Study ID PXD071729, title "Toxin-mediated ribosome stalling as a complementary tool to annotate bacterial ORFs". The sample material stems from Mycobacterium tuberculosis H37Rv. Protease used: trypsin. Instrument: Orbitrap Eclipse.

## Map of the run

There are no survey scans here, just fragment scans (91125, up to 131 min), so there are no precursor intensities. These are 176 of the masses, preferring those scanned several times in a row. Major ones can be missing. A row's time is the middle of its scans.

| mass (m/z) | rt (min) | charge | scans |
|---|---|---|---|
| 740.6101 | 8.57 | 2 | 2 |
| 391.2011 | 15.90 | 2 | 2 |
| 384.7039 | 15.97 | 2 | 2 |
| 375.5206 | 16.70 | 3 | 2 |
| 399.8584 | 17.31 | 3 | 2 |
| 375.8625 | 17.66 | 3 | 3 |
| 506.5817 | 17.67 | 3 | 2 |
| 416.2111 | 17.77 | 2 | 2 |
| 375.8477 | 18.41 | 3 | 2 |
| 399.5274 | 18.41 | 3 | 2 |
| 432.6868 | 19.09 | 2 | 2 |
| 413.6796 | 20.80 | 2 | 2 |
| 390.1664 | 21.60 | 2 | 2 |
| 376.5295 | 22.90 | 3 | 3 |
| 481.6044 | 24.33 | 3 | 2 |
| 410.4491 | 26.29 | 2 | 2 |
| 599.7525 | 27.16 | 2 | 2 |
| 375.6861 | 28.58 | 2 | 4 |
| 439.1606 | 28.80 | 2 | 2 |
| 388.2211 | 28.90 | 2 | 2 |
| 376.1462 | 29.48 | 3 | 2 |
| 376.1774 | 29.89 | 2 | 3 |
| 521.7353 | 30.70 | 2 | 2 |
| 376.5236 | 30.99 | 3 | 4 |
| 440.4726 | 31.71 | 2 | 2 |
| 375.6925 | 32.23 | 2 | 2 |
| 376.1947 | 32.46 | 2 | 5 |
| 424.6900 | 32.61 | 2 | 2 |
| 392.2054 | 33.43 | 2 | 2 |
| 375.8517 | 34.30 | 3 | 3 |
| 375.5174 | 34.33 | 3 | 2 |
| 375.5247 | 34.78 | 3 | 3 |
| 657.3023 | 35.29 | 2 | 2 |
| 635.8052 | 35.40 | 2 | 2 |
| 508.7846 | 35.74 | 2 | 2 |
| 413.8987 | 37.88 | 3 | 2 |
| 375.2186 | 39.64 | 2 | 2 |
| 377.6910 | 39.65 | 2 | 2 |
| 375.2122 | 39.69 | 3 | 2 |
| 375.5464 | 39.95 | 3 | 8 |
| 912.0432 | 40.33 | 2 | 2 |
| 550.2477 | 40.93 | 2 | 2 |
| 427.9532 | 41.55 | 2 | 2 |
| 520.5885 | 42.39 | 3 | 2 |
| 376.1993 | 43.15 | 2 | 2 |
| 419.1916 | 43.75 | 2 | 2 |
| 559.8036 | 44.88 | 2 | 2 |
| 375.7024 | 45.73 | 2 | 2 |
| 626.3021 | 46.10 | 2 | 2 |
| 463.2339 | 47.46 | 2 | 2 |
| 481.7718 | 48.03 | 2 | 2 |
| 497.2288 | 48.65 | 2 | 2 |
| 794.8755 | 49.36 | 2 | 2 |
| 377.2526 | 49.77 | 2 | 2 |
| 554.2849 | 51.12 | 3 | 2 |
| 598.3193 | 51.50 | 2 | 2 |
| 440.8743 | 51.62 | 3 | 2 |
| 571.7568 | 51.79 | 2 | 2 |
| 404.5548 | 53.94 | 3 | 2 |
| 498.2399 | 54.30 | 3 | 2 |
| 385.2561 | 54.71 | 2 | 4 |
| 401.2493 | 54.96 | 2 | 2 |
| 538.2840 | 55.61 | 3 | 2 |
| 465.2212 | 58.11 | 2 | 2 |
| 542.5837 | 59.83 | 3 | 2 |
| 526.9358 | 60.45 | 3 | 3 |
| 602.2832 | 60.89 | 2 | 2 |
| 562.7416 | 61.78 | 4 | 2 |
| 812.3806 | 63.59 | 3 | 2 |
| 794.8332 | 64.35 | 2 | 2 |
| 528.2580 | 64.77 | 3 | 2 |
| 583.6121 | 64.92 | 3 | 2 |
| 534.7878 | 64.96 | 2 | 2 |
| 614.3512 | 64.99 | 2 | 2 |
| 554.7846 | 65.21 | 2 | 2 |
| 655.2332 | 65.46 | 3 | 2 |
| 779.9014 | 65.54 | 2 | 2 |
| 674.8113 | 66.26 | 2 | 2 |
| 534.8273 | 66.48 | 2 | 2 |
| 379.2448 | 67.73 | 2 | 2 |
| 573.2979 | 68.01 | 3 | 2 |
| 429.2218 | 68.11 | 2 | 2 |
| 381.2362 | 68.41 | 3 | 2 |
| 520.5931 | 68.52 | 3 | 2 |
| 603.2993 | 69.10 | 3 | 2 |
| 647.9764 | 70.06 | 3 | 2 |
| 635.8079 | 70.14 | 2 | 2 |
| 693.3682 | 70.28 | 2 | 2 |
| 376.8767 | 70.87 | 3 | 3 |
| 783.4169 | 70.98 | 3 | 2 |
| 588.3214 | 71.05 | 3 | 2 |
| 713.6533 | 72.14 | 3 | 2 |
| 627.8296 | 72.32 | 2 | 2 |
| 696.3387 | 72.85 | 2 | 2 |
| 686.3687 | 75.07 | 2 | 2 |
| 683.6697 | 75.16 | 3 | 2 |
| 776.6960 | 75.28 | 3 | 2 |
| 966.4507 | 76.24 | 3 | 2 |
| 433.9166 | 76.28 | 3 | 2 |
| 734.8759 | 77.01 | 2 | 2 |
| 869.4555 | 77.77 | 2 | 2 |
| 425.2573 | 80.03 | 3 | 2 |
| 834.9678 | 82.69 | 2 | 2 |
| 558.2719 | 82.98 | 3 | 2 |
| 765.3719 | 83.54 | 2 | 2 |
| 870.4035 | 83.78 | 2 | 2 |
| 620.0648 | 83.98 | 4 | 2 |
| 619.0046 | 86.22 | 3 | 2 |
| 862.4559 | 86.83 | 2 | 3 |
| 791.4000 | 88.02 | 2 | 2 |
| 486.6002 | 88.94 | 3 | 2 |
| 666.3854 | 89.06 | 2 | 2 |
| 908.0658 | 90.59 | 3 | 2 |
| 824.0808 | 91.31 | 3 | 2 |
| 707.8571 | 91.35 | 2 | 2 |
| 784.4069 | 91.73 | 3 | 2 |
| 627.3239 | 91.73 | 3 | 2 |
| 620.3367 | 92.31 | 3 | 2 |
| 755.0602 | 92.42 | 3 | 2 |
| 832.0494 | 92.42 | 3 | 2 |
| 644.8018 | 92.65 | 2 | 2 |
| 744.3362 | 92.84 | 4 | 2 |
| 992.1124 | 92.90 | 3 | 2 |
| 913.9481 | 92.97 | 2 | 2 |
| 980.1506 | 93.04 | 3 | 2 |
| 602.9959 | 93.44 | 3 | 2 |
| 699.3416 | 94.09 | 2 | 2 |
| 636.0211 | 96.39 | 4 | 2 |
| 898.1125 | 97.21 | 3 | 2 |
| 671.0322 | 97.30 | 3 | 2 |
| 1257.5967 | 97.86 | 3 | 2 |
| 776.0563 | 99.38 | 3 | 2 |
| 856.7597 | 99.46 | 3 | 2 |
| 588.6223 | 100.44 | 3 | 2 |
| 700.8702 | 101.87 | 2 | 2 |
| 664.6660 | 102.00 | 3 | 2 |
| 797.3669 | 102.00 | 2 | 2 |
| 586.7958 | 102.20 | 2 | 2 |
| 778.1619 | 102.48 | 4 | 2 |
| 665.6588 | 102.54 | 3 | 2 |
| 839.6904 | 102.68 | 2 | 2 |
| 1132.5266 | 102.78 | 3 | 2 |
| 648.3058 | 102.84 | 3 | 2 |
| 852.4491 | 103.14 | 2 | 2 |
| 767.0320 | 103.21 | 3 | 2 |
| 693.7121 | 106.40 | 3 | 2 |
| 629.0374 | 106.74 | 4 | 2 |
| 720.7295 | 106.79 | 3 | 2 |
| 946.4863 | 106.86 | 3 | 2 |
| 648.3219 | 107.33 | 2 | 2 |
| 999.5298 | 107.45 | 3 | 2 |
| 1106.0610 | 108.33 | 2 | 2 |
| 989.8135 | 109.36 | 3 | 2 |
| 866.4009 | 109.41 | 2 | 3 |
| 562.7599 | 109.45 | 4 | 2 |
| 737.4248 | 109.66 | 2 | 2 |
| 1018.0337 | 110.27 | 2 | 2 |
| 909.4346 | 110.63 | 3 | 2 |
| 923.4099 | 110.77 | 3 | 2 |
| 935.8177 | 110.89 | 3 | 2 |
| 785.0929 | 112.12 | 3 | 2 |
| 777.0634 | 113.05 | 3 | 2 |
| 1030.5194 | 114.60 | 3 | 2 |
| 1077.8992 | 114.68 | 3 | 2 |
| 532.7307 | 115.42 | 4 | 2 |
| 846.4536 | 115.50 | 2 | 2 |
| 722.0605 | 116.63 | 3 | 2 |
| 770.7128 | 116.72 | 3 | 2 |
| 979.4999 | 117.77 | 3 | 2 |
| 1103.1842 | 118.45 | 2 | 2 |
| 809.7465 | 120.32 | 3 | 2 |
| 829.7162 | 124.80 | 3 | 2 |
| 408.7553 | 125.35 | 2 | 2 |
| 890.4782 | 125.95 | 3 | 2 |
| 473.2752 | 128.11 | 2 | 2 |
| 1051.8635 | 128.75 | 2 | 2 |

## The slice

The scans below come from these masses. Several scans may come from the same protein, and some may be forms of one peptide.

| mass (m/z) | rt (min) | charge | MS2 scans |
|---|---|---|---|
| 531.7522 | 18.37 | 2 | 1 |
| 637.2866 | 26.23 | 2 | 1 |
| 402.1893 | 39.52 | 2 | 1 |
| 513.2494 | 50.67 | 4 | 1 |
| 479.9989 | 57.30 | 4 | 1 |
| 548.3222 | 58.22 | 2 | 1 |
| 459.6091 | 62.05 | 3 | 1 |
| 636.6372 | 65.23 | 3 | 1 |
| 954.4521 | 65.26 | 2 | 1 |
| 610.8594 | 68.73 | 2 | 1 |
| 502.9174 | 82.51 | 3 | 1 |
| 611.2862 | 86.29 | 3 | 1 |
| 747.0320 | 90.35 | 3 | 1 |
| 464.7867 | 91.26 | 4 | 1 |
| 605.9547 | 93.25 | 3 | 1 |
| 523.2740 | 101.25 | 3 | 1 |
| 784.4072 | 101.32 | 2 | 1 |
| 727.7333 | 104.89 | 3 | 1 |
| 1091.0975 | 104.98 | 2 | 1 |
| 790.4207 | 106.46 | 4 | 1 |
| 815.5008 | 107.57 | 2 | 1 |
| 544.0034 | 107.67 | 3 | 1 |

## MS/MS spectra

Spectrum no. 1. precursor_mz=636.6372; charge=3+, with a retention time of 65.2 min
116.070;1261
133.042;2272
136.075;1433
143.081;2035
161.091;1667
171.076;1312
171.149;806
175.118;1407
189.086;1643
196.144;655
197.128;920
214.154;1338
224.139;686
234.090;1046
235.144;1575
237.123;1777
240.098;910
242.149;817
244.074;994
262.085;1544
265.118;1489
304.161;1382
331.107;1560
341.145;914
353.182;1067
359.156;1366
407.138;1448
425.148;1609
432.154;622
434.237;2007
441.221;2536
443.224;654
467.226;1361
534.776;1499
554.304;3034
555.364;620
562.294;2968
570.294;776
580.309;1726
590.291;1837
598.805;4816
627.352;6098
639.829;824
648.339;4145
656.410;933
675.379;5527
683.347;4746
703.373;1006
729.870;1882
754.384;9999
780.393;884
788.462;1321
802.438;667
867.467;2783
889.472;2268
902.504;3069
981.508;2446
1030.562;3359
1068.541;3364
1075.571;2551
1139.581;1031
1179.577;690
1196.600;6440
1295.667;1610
Top hit: STC[Carbamidomethyl]TYVGASNLAELHER, probability 99%
Marked peaks: 133.042 is immonium C(cam), 136.075 is immonium Y, 161.091 is a2, 171.076 is b2-H2O, 175.118 is y1, 189.086 is b2, 234.090 is int(TC[Carbamidomethyl]-CO), 237.123 is int(TY-CO), 244.074 is int(TC[Carbamidomethyl]-H2O), 262.085 is int(TC[Carbamidomethyl]), 265.118 is int(TY), 304.161 is y2, 331.107 is b3-H2O, 407.138 is int(C[Carbamidomethyl]TY-H2O), 425.148 is int(C[Carbamidomethyl]TY), 432.154 is b4-H2O, 434.237 is y7²⁺, 441.221 is y3, 534.776 is y9²⁺, 554.304 is y4, 570.294 is y10²⁺, 590.291 is y11-NH3²⁺, 598.805 is y11²⁺, 639.829 is y12-NH3²⁺, 648.339 is y12²⁺, 683.347 is y5, 729.870 is y13²⁺, 754.384 is y6, 780.393 is y14²⁺, 867.467 is y7, 981.508 is y8, 1068.541 is y9, 1139.581 is y10, 1179.577 is y11-NH3, 1196.600 is y11, 1295.667 is y12
Likely co-fragmented peptide: VVSVSVIDQTAR (2+, m/z 637.36): 703.373 is y6, 802.438 is y7, 889.472 is y8, 1075.571 is y10

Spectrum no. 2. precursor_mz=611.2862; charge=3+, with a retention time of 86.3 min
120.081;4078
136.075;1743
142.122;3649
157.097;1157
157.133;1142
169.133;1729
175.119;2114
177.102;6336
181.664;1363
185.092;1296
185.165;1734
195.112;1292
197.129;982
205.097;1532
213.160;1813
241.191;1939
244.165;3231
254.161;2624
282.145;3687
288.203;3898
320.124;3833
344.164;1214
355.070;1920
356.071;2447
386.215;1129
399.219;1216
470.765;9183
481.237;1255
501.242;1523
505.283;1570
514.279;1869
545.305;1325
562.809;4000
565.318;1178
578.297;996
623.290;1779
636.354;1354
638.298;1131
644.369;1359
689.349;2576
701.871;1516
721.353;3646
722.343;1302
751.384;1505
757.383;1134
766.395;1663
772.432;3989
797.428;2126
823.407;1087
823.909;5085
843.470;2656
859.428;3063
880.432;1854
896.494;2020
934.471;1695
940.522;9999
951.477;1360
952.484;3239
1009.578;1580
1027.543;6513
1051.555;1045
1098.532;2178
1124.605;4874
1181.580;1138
Top hit: GFDAPVM[Oxidation]AFELHDNPR, probability 99%
Marked peaks: 120.081 is immonium F, 175.119 is y1, 177.102 is a2, 205.097 is b2, 254.161 is y2-H2O, 320.124 is b3, 344.164 is int(PVM[Oxidation]), 386.215 is y3, 501.242 is y4, 623.290 is y10²⁺, 638.298 is y5, 689.349 is y12-CH4SO²⁺, 721.353 is y12²⁺, 751.384 is y6, 880.432 is y7, 1098.532 is y9

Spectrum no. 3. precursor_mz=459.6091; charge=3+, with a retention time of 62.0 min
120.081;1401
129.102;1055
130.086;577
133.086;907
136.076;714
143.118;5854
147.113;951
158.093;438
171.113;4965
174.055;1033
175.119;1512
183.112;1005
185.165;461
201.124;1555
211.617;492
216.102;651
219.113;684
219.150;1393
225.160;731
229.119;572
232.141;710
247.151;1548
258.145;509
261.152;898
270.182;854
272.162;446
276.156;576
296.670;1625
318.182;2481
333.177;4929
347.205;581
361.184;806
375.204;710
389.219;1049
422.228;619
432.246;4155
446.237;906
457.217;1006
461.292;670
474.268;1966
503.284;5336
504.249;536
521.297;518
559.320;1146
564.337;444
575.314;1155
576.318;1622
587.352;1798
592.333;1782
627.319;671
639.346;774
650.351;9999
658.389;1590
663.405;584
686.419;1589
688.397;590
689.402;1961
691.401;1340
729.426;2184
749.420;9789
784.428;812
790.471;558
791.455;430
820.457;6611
Top hit: RAHGVAVVILEGR, probability 99%
Marked peaks: 158.093 is y1-NH3, 175.119 is y1, 211.617 is b4²⁺, 232.141 is y2, 261.152 is b5²⁺, 270.182 is int(VAV), 296.670 is b6²⁺, 361.184 is y3, 422.228 is b4, 474.268 is y4, 503.284 is b5-H2O, 521.297 is b5, 564.337 is b11-H2O²⁺, 587.352 is y5, 592.333 is b6, 663.405 is a7, 686.419 is y6, 691.401 is b7, 790.471 is b8

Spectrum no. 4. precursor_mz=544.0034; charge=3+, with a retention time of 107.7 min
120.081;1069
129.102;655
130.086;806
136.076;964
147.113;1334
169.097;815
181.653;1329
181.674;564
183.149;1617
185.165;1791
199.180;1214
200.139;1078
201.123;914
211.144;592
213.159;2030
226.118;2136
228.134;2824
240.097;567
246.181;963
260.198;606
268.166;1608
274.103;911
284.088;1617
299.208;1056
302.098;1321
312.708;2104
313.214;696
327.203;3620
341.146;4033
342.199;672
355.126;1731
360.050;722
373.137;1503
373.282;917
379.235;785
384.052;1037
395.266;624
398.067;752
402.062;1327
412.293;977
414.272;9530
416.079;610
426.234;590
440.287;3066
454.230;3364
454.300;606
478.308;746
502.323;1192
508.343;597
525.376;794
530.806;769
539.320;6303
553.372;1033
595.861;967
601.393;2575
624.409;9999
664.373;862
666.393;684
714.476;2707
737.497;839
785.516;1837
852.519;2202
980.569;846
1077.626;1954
Top hit: GGIVILPQDLPIPAVK, probability 99%
Marked peaks: 129.102 is y1-H2O, 130.086 is y1-NH3, 147.113 is y1, 169.097 is int(PA), 183.149 is int(LP-CO), 185.165 is int(IV-CO), 200.139 is a3, 211.144 is int(LP), 213.159 is int(IV), 226.118 is int(PQ), 228.134 is b3, 246.181 is y2, 268.166 is int(PAV), 299.208 is y3-H2O, 312.708 is y6²⁺, 327.203 is b4, 341.146 is int(PQD), 379.235 is int(PIPA), 412.293 is a5, 414.272 is y4, 440.287 is b5, 454.230 is int(LPQD), 525.376 is a6, 530.806 is y10-NH3²⁺, 539.320 is y10²⁺, 553.372 is b6, 595.861 is y11²⁺, 624.409 is y6, 737.497 is y7, 852.519 is y8, 1077.626 is y10

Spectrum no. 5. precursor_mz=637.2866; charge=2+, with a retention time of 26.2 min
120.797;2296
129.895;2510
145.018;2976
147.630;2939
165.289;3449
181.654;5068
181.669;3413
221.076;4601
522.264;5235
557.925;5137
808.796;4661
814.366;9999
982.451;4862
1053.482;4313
Top hit: ARDADTPSPAASD, probability 90%
Marked peaks: 221.076 is y2, 814.366 is b8, 982.451 is b10, 1053.482 is b11

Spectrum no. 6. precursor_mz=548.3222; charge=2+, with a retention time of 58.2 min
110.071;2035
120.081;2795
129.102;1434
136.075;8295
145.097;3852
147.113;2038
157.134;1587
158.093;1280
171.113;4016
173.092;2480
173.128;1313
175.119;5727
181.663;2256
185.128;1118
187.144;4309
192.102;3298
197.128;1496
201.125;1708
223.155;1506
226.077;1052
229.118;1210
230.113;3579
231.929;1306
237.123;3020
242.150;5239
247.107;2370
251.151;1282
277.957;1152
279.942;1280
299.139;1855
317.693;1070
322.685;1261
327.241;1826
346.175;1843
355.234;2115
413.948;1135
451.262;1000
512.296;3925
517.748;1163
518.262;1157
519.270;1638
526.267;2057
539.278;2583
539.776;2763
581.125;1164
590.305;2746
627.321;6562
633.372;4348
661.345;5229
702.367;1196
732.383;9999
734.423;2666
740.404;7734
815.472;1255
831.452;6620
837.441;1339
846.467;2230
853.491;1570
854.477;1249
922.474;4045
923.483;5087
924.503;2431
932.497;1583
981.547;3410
Top hit: IGALIDTVHR picked at isotope +1, probability 99%
Marked peaks: 110.071 is immonium H, 158.093 is y1-NH3, 171.113 is b2, 175.119 is y1, 242.150 is b3, 327.241 is a4, 355.234 is b4, 512.296 is y4, 627.321 is y5, 740.404 is y6, 853.491 is y7, 981.547 is y9

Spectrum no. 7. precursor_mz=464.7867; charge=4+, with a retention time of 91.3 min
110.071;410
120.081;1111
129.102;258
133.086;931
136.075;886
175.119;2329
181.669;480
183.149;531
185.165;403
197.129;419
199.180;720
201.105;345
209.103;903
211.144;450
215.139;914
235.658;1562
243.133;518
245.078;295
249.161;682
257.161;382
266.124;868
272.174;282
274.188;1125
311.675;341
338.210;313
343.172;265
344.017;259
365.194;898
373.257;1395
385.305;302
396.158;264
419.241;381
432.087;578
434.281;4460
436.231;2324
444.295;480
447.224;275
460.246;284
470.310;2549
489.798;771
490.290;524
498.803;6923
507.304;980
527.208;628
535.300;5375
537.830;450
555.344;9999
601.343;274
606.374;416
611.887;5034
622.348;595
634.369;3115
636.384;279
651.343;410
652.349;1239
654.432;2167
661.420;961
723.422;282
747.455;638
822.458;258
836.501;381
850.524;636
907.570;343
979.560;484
Top hit: AHGVAVVILEGRPIGLVR, probability 99%
Marked peaks: 110.071 is immonium H, 175.119 is y1, 183.149 is int(PI-CO), 209.103 is b2, 211.144 is int(PI), 215.139 is int(LE-CO), 243.133 is int(LE), 257.161 is y2-NH3, 266.124 is b3, 274.188 is y2, 343.172 is int(EGR), 365.194 is b4, 434.281 is y8²⁺, 436.231 is b5, 444.295 is y4, 489.798 is y9-H2O²⁺, 490.290 is y9-NH3²⁺, 498.803 is y9²⁺, 507.304 is a6, 535.300 is b6, 555.344 is y10²⁺, 606.374 is a7, 611.887 is y11²⁺, 634.369 is b7, 654.432 is y6, 661.420 is y12²⁺, 747.455 is b8, 850.524 is y8-NH3

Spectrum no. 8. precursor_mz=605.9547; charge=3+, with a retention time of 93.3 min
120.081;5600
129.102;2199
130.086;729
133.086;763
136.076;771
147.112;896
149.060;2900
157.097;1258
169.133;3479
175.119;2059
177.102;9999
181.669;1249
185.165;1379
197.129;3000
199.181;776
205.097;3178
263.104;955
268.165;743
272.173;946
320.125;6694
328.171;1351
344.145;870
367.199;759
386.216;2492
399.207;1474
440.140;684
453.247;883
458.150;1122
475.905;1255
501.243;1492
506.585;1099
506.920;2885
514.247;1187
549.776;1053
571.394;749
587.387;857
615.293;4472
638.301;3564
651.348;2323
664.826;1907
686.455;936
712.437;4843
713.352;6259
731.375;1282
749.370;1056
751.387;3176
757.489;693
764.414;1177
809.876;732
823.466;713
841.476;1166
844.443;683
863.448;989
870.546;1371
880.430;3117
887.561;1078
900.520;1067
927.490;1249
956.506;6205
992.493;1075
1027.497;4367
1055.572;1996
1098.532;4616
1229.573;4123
Compared with scan 2, this peptide measures about 15.99 Da lighter. The peaks in common include that scan's b3, y1, y3, y4, y5, y6, y7 and y9. Moved by the same mass, divided by the ion's charge: scan 2's y10²⁺ to 615.293, y12²⁺ to 713.352.
Top hit: GFDAPVMAFELHDNPR, probability 99%
Marked peaks: 120.081 is immonium F, 169.133 is int(PV-CO), 175.119 is y1, 177.102 is a2, 197.129 is int(PV), 205.097 is b2, 263.104 is int(FD), 268.165 is int(APV), 272.173 is y2, 320.125 is b3, 328.171 is int(PVM), 386.216 is y3, 399.207 is int(APVM), 501.243 is y4, 549.776 is y9²⁺, 615.293 is y10²⁺, 638.301 is y5, 664.826 is y11²⁺, 713.352 is y12²⁺, 751.387 is y6, 880.430 is y7, 1027.497 is y8, 1098.532 is y9, 1229.573 is y10

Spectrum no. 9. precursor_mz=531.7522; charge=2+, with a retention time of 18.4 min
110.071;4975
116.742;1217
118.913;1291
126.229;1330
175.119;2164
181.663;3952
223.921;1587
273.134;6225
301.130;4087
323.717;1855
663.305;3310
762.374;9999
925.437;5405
Top hit: HYVSAQSDR, probability 99%
Marked peaks: 110.071 is immonium H, 175.119 is y1, 273.134 is a2, 301.130 is b2, 663.305 is y6, 762.374 is y7, 925.437 is y8

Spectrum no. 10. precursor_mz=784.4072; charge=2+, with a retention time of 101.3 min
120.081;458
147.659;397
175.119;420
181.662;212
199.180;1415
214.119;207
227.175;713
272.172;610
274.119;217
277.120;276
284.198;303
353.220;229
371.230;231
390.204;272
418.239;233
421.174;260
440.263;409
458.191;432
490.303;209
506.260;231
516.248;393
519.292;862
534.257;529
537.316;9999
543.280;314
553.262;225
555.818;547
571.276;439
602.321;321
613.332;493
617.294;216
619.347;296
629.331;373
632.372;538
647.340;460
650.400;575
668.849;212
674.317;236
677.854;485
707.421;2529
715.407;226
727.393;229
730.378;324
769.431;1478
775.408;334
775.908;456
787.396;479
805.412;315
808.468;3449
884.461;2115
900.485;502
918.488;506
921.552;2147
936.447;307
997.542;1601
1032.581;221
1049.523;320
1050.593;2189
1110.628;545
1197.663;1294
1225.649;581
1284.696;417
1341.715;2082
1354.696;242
Top hit: GGVEDLIDHITSGVR, probability 99%
Marked peaks: 175.119 is y1, 214.119 is b3, 418.239 is y4, 458.191 is b5, 519.292 is y5, 543.280 is a6, 553.262 is b6-H2O, 555.818 is y10²⁺, 571.276 is b6, 613.332 is y11²⁺, 632.372 is y6, 668.849 is y12-H2O²⁺, 677.854 is y12²⁺, 727.393 is y13²⁺, 769.431 is y7, 775.408 is parent-H2O²⁺, 775.908 is parent-H2O²⁺ 13C, 884.461 is y8, 936.447 is b9, 997.542 is y9, 1049.523 is b10, 1110.628 is y10, 1225.649 is y11, 1354.696 is y12
Likely co-fragmented peptide: LLGSFELTGIPPAPR (2+, m/z 784.45): 227.175 is b2, 272.172 is y2, 284.198 is b3, 371.230 is b4, 440.263 is y4, 537.316 is y5, 647.340 is b6, 650.400 is y6, 707.421 is y7, 808.468 is y8, 921.552 is y9, 1050.593 is y10, 1197.663 is y11, 1284.696 is y12, 1341.715 is y13

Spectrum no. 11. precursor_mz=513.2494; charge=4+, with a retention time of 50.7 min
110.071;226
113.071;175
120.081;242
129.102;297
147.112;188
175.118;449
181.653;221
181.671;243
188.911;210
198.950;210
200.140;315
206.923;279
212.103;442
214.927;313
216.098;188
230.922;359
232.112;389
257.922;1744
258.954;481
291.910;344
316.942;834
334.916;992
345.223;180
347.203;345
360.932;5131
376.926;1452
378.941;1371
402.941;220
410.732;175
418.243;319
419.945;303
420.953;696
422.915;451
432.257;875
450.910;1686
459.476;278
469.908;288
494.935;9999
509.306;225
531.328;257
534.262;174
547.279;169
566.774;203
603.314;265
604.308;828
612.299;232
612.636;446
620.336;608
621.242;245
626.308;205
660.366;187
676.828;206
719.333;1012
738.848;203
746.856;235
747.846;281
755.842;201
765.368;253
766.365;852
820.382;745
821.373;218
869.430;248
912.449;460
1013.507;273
Top hit: AGSPNIQMTHTHDELATAR, probability 90%
Marked peaks: 110.071 is immonium H, 175.118 is y1, 216.098 is b3, 347.203 is y3, 418.243 is y4, 459.476 is y16⁴⁺, 531.328 is y5, 566.774 is y10-H2O²⁺, 612.299 is y16³⁺, 612.636 is y16³⁺ 13C, 626.308 is y11²⁺, 660.366 is y6, 746.856 is y13-H2O²⁺, 755.842 is y13²⁺, 869.430 is y15²⁺, 912.449 is y8, 1013.507 is y9
Likely co-fragmented peptide: KLYSQVTDGDSGLR (3+, m/z 513.60): 345.223 is y3, 432.257 is y4, 604.308 is y6, 620.336 is b5, 719.333 is y7, 820.382 is y8

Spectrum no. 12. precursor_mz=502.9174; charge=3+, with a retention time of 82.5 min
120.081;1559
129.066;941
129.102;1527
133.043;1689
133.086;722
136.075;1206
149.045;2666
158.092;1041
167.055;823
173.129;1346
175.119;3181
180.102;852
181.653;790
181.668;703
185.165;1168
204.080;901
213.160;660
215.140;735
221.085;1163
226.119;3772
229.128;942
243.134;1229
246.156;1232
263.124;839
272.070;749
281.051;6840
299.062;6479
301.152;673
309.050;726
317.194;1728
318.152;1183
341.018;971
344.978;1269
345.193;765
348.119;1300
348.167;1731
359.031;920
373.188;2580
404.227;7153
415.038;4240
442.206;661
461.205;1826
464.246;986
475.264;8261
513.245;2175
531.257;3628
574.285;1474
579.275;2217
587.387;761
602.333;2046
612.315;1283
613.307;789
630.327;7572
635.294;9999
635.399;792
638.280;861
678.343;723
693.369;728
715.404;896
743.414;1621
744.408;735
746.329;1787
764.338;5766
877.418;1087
Top hit: PQFSAVLEC[Carbamidomethyl]ASAAR, probability 99%
Marked peaks: 120.081 is immonium F, 133.043 is immonium C(cam), 158.092 is y1-NH3, 175.119 is y1, 185.165 is int(VL-CO), 213.160 is int(VL), 215.140 is int(LE-CO), 226.119 is b2, 229.128 is y2-NH3, 243.134 is int(LE), 246.156 is y2, 301.152 is int(ASAA), 317.194 is y3, 318.152 is y6²⁺, 345.193 is a3, 373.188 is b3, 404.227 is y4, 442.206 is b4-H2O, 475.264 is y5, 513.245 is b5-H2O, 531.257 is b5, 602.333 is a6, 612.315 is b6-H2O, 630.327 is b6, 635.294 is y6, 743.414 is b7, 746.329 is y7-H2O, 764.338 is y7, 877.418 is y8

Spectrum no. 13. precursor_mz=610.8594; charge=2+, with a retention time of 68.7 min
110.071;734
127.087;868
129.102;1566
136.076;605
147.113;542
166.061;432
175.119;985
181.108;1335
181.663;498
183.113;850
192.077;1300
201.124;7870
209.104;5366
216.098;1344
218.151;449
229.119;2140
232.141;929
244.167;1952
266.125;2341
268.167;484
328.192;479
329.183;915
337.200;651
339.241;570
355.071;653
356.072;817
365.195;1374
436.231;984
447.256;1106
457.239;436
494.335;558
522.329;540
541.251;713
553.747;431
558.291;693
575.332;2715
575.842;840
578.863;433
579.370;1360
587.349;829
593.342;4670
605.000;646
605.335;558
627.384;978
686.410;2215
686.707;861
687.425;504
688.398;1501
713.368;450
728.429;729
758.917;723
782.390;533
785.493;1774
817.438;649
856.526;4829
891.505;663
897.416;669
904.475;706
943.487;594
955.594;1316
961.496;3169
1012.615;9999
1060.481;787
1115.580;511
Against scan 3, this peptide measures about 156.10 Da lighter. The peaks in common include scan 3's y1, y2 and y5. Moved by the same mass: scan 3's b4 to 266.125 (b3 here), b5 to 365.195 (b4 here), b6 to 436.231 (b5 here).
Top hit: AHGVAVVILEGR, probability 99%
Marked peaks: 110.071 is immonium H, 175.119 is y1, 181.108 is a2, 209.104 is b2, 232.141 is y2, 266.125 is b3, 337.200 is a4, 365.195 is b4, 436.231 is b5, 457.239 is y4-NH3, 587.349 is y5, 785.493 is y7, 856.526 is y8, 955.594 is y9, 1012.615 is y10

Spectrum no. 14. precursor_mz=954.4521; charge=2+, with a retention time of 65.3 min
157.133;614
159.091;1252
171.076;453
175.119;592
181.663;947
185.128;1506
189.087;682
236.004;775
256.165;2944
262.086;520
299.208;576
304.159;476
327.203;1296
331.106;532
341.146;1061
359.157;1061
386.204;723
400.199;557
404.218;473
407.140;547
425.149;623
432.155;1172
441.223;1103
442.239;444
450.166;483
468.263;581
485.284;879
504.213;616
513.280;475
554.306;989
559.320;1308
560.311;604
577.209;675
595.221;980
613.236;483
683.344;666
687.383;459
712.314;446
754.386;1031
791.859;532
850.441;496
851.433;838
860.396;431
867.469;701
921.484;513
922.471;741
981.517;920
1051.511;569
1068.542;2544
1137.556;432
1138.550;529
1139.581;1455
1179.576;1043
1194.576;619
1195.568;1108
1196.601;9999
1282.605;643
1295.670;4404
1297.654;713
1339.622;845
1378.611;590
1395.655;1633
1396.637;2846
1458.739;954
The same neutral mass as scan 1, in a different charge state and at about the same time. Recurring here: scan 1's y5, y6, y7, y8, y9, y10, y11 and y12.
Top hit: STC[Carbamidomethyl]TYVGASNLAELHER, probability 99%
Marked peaks: 171.076 is b2-H2O, 175.119 is y1, 189.087 is b2, 262.086 is int(TC[Carbamidomethyl]), 304.159 is y2, 331.106 is b3-H2O, 386.204 is int(ASNL), 407.140 is int(C[Carbamidomethyl]TY-H2O), 425.149 is int(C[Carbamidomethyl]TY), 432.155 is b4-H2O, 441.223 is y3, 450.166 is b4, 554.306 is y4, 595.221 is b5-H2O, 613.236 is b5, 683.344 is y5, 754.386 is y6, 850.441 is y7-NH3, 867.469 is y7, 981.517 is y8, 1051.511 is y9-NH3, 1068.542 is y9, 1139.581 is y10, 1179.576 is y11-NH3, 1196.601 is y11, 1295.670 is y12, 1458.739 is y13
Likely co-fragmented peptide: LAAAWGGSGSEAYQGVQQK (2+, m/z 954.47): 185.128 is b2, 256.165 is b3, 327.203 is b4, 513.280 is b5, 559.320 is y5, 687.383 is y6, 921.484 is y8, 1137.556 is y10, 1194.576 is y11, 1395.655 is y14

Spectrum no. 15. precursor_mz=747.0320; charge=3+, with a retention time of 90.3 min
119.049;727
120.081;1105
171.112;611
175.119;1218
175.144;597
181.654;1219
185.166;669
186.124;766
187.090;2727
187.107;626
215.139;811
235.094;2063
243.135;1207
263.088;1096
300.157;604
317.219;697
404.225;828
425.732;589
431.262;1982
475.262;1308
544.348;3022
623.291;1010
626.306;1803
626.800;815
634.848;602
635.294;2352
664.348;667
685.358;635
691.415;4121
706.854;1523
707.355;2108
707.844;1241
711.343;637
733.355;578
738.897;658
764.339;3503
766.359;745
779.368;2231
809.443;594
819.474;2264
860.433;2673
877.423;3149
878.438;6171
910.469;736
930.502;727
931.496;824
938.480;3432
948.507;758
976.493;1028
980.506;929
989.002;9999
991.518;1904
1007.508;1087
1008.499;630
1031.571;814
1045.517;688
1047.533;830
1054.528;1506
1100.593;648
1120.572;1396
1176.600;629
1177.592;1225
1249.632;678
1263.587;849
Relative to scan 12, this peptide measures about 732.34 Da heavier. The peaks in common include that scan's y1, y4, y5, y6, y7 and y8. Moved by the same mass: scan 12's b5 to 1263.587 (b12 here).
Top hit: MMTGVGRPQFSAVLEC[Carbamidomethyl]ASAAR, probability 99%
Marked peaks: 120.081 is immonium F, 171.112 is int(AV), 175.119 is y1, 215.139 is int(LE-CO), 235.094 is a2, 243.135 is int(LE), 263.088 is b2, 404.225 is y4, 475.262 is y5, 623.291 is b12-H2O²⁺, 635.294 is y6, 733.355 is b7, 764.339 is y7, 860.433 is y16²⁺, 877.423 is y8, 938.480 is y18²⁺, 976.493 is y9, 980.506 is y19-NH3²⁺, 989.002 is y19²⁺, 1045.517 is y20-H2O²⁺, 1047.533 is y10, 1054.528 is y20²⁺, 1263.587 is b12

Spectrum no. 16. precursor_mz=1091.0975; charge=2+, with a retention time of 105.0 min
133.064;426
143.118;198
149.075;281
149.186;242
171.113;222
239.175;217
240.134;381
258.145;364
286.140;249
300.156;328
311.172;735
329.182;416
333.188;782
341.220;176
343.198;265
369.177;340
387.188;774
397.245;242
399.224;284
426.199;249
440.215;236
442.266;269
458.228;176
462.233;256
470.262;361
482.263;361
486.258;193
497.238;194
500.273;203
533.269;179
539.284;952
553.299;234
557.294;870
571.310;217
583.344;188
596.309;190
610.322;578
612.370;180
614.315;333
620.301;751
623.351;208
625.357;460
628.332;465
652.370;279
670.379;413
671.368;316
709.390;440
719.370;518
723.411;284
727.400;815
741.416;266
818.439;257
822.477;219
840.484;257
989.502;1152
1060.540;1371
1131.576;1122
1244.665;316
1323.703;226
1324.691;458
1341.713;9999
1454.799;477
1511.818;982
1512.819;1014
Top hit: AVSALDLGLPLAAGNVVSAEGTR, probability 99%
Marked peaks: 143.118 is a2, 171.113 is b2, 240.134 is b3-H2O, 258.145 is b3, 286.140 is int(DLG), 300.156 is int(ALD), 311.172 is b4-H2O, 329.182 is b4, 333.188 is y3, 387.188 is int(SALD), 399.224 is int(LDLG), 442.266 is b5, 462.233 is y4, 533.269 is y5, 539.284 is b6-H2O, 557.294 is b6, 614.315 is y13-NH3²⁺, 620.301 is y6, 652.370 is b7-H2O, 670.379 is b7, 709.390 is b8-H2O, 719.370 is y7, 727.400 is b8, 818.439 is y8, 822.477 is b9-H2O, 840.484 is b9, 989.502 is y10, 1060.540 is y11, 1131.576 is y12, 1244.665 is y13, 1323.703 is y14-H2O, 1324.691 is y14-NH3, 1341.713 is y14, 1454.799 is y15, 1511.818 is y16, 1512.819 is y16 13C

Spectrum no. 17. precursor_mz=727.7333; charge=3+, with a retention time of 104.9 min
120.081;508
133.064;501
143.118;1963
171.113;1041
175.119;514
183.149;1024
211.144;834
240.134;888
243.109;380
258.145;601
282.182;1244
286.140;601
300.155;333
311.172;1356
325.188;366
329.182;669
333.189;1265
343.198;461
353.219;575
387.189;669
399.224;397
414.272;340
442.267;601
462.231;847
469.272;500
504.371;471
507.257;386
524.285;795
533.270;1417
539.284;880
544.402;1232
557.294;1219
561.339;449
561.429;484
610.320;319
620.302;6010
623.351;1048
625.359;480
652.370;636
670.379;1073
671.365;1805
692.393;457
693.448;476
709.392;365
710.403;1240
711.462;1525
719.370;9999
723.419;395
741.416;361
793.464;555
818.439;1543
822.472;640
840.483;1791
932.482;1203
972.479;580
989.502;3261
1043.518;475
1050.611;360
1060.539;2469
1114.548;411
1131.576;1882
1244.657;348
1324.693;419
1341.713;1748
The same neutral mass as scan 16, in a different charge state and at about the same time. Shared peaks include that scan's y6, y7, y8, y10, y11, y12, y13 and y14.
Top hit: AVSALDLGLPLAAGNVVSAEGTR, probability 99%
Marked peaks: 143.118 is a2, 171.113 is b2, 175.119 is y1, 183.149 is int(LP-CO), 211.144 is int(LP), 240.134 is b3-H2O, 243.109 is int(AGN), 258.145 is b3, 282.182 is int(PLA), 286.140 is int(DLG), 300.155 is int(ALD), 311.172 is b4-H2O, 329.182 is b4, 333.189 is y3, 353.219 is int(PLAA), 387.189 is int(SALD), 399.224 is int(LDLG), 414.272 is a5, 442.267 is b5, 462.231 is y4, 524.285 is int(PLAAGN), 533.270 is y5, 539.284 is b6-H2O, 557.294 is b6, 620.302 is y6, 652.370 is b7-H2O, 670.379 is b7, 671.365 is y14²⁺, 709.392 is b8-H2O, 719.370 is y7, 818.439 is y8, 822.472 is b9-H2O, 840.483 is b9, 932.482 is y9, 972.479 is y10-NH3, 989.502 is y10, 1043.518 is y11-NH3, 1060.539 is y11, 1114.548 is y12-NH3, 1131.576 is y12, 1244.657 is y13, 1324.693 is y14-NH3, 1341.713 is y14

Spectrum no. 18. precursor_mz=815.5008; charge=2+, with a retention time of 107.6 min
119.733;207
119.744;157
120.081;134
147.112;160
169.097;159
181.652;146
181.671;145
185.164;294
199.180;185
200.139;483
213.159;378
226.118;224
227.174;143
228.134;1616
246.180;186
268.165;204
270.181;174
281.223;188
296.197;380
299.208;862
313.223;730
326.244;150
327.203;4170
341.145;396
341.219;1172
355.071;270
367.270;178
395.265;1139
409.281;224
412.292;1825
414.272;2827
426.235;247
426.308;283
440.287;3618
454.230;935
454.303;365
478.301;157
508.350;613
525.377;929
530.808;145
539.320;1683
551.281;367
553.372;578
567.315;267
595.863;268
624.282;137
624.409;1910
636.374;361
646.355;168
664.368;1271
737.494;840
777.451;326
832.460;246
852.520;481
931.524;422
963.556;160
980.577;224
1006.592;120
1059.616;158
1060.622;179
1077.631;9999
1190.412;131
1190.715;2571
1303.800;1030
The same neutral mass as scan 4, in a different charge state and at about the same time. Shared peaks include that scan's y2, y4, y6, y7, y8, y10, y10²⁺ and y11²⁺.
Top hit: GGIVILPQDLPIPAVK, probability 99%
Marked peaks: 147.112 is y1, 169.097 is int(PA), 185.164 is int(IV-CO), 199.180 is int(IL-CO), 200.139 is a3, 213.159 is int(IV), 226.118 is int(PQ), 227.174 is int(IL), 228.134 is b3, 246.180 is y2, 268.165 is int(PAV), 270.181 is int(GIV), 299.208 is y3-H2O, 326.244 is int(IVI), 327.203 is b4, 341.145 is int(PQD), 412.292 is a5, 414.272 is y4, 440.287 is b5, 454.230 is int(LPQD), 478.301 is int(PIPAV), 525.377 is a6, 530.808 is y10-NH3²⁺, 539.320 is y10²⁺, 551.281 is int(PQDLP), 553.372 is b6, 595.863 is y11²⁺, 624.409 is y6, 664.368 is int(PQDLPI), 737.494 is y7, 852.520 is y8, 963.556 is y9-NH3, 980.577 is y9, 1006.592 is b10, 1059.616 is y10-H2O, 1060.622 is y10-H2O 13C, 1077.631 is y10, 1190.715 is y11, 1303.800 is y12

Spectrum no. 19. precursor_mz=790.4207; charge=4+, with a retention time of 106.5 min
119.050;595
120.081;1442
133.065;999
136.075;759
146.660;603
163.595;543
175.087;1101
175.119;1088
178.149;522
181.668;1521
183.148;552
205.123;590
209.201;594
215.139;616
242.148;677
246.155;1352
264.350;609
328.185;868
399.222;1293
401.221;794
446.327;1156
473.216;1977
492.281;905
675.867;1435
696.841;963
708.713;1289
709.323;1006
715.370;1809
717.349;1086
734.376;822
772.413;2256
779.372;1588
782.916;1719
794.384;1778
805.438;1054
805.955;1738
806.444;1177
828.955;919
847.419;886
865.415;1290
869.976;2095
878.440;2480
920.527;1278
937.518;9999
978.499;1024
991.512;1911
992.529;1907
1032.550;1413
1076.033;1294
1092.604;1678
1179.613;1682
Top hit: unknown

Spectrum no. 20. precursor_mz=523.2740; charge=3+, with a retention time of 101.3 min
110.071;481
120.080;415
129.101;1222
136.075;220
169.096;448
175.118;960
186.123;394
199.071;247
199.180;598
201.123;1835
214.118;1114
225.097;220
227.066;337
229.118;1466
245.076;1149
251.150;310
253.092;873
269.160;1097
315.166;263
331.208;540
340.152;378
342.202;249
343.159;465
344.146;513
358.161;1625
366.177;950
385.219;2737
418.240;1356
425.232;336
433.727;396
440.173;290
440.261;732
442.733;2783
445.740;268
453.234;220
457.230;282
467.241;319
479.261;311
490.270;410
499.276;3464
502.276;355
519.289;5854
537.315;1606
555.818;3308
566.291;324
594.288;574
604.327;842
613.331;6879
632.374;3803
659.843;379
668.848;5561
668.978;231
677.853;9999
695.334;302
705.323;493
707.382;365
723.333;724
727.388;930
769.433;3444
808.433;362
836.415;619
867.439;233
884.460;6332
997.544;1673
The same neutral mass as scan 10, in a different charge state and at about the same time. The peaks in common include scan 10's y6, y7, y8, y9, y10²⁺, y11²⁺, y12²⁺ and y13²⁺.
Top hit: GGVEDLIDHITSGVR, probability 99%
Marked peaks: 110.071 is immonium H, 175.118 is y1, 186.123 is a3, 201.123 is int(VE-CO), 214.118 is b3, 225.097 is int(DH-CO), 227.066 is int(ED-H2O), 229.118 is int(VE), 245.076 is int(ED), 251.150 is int(HI), 253.092 is int(DH), 315.166 is a4, 331.208 is y3, 340.152 is int(EDL-H2O), 342.202 is int(DLI), 343.159 is b4, 344.146 is int(VED), 358.161 is int(EDL), 366.177 is int(IDH), 385.219 is y7²⁺, 418.240 is y4, 433.727 is y8-H2O²⁺, 440.173 is b5-H2O, 442.733 is y8²⁺, 457.230 is int(VEDL), 479.261 is int(LIDH), 490.270 is y9-H2O²⁺, 499.276 is y9²⁺, 519.289 is y5, 555.818 is y10²⁺, 604.327 is y11-H2O²⁺, 613.331 is y11²⁺, 632.374 is y6, 668.848 is y12-H2O²⁺, 677.853 is y12²⁺, 727.388 is y13²⁺, 769.433 is y7, 867.439 is y8-NH3, 884.460 is y8, 997.544 is y9

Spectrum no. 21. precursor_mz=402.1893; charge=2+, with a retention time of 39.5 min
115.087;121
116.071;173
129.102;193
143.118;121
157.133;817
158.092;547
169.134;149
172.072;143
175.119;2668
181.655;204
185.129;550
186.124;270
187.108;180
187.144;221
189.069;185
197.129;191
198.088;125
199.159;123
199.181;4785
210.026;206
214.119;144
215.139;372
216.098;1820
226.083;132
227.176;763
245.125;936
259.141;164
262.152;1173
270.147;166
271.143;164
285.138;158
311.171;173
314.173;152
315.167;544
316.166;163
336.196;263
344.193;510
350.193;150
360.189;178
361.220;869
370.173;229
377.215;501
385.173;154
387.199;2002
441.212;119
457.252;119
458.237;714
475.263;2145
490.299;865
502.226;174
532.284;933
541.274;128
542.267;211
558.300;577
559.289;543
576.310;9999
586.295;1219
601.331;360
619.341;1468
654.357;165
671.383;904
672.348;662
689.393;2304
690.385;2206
Top hit: MGLDPDR, probability 90%
Marked peaks: 158.092 is y1-NH3, 175.119 is y1, 189.069 is b2, 370.173 is y3-NH3, 387.199 is y3, 502.226 is y4
Likely co-fragmented peptide: LAELTTR (2+, m/z 402.23): 185.129 is b2, 314.173 is b3, 377.215 is y3, 490.299 is y4, 619.341 is y5

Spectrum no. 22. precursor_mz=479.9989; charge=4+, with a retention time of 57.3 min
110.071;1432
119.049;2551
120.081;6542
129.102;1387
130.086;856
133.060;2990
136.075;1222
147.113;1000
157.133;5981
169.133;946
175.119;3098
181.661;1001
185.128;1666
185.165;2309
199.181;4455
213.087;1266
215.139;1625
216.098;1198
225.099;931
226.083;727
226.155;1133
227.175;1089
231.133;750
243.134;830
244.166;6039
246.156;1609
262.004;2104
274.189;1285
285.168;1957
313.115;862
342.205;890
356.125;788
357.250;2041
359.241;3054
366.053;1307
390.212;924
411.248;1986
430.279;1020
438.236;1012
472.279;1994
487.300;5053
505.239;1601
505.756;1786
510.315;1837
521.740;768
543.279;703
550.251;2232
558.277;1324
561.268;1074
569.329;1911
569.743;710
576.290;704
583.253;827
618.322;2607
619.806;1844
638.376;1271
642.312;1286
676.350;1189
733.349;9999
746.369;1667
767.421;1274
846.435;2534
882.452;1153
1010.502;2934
Top hit: LAPVSHHPANSDGFGALAR, probability 90%
Marked peaks: 110.071 is immonium H, 120.081 is immonium F, 157.133 is a2, 175.119 is y1, 185.128 is b2, 246.156 is y2, 359.241 is y3, 430.279 is y4, 487.300 is y5, 558.277 is int(PVSHH), 642.312 is b13²⁺
Likely co-fragmented peptide: AILEGADEQVHVR (3+, m/z 479.59): 274.189 is y2, 411.248 is y3, 510.315 is y4, 638.376 is y5, 767.421 is y6, 1010.502 is y9

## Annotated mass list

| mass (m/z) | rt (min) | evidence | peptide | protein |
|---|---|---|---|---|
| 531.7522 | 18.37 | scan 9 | HYVSAQSDR | Rv2565 (or a close relative) |
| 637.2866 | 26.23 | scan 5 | ARDADTPSPAASD | Rv2212 |
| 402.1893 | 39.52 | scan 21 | MGLDPDR | guaB1 |
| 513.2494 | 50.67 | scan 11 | AGSPNIQMTHTHDELATAR | Rv2212 |
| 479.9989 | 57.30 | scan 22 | LAPVSHHPANSDGFGALAR | Rv2565 (or a close relative) |
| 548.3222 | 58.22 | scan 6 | IGALIDTVHR picked at isotope +1 | Rv2212 |
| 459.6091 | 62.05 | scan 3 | RAHGVAVVILEGR | guaB1 |
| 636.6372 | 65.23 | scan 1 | STC[Carbamidomethyl]TYVGASNLAELHER | guaB1 |
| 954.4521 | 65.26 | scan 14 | STC[Carbamidomethyl]TYVGASNLAELHER | guaB1 |
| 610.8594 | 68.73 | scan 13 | AHGVAVVILEGR | guaB1 |
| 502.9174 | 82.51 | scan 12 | PQFSAVLEC[Carbamidomethyl]ASAAR | guaB1 |
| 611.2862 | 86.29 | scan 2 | GFDAPVM[Oxidation]AFELHDNPR | Rv2212 |
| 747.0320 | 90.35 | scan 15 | MMTGVGRPQFSAVLEC[Carbamidomethyl]ASAAR | guaB1 |
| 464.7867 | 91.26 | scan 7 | AHGVAVVILEGRPIGLVR | guaB1 |
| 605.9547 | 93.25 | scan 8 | GFDAPVMAFELHDNPR | Rv2212 |
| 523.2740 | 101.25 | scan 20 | GGVEDLIDHITSGVR | guaB1 |
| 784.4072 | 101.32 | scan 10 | GGVEDLIDHITSGVR | guaB1 |
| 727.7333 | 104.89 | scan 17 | AVSALDLGLPLAAGNVVSAEGTR | guaB1 |
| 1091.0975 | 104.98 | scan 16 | AVSALDLGLPLAAGNVVSAEGTR | guaB1 |
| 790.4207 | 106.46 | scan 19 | unlabelled | - |
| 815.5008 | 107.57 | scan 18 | GGIVILPQDLPIPAVK | guaB1 |
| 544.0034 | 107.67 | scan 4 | GGIVILPQDLPIPAVK | guaB1 |

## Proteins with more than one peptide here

- Scans 1, 3, 4, 7, 10, 12, 13, 14, 15, 16, 17, 18, 20 and 21: 10 peptides of GMP reductase (guaB1, P9WKI3). These scans cover residues 69-84, 119-137, 261-283, 307-327 and 420-458 of its 479 residues.
- Scans 2, 5, 6, 8 and 11: 4 peptides of Uncharacterized protein Rv2212 (Rv2212, P9WMU7). These scans cover residues 145-163, 175-184 and 350-378 of its 378 residues.
- Scans 9 and 22: 2 peptides of Uncharacterized NTE family protein Rv2565 (Rv2565, P9WIY7). These scans cover residues 234-242 and 282-300 of its 583 residues. Each could also come from a close relative.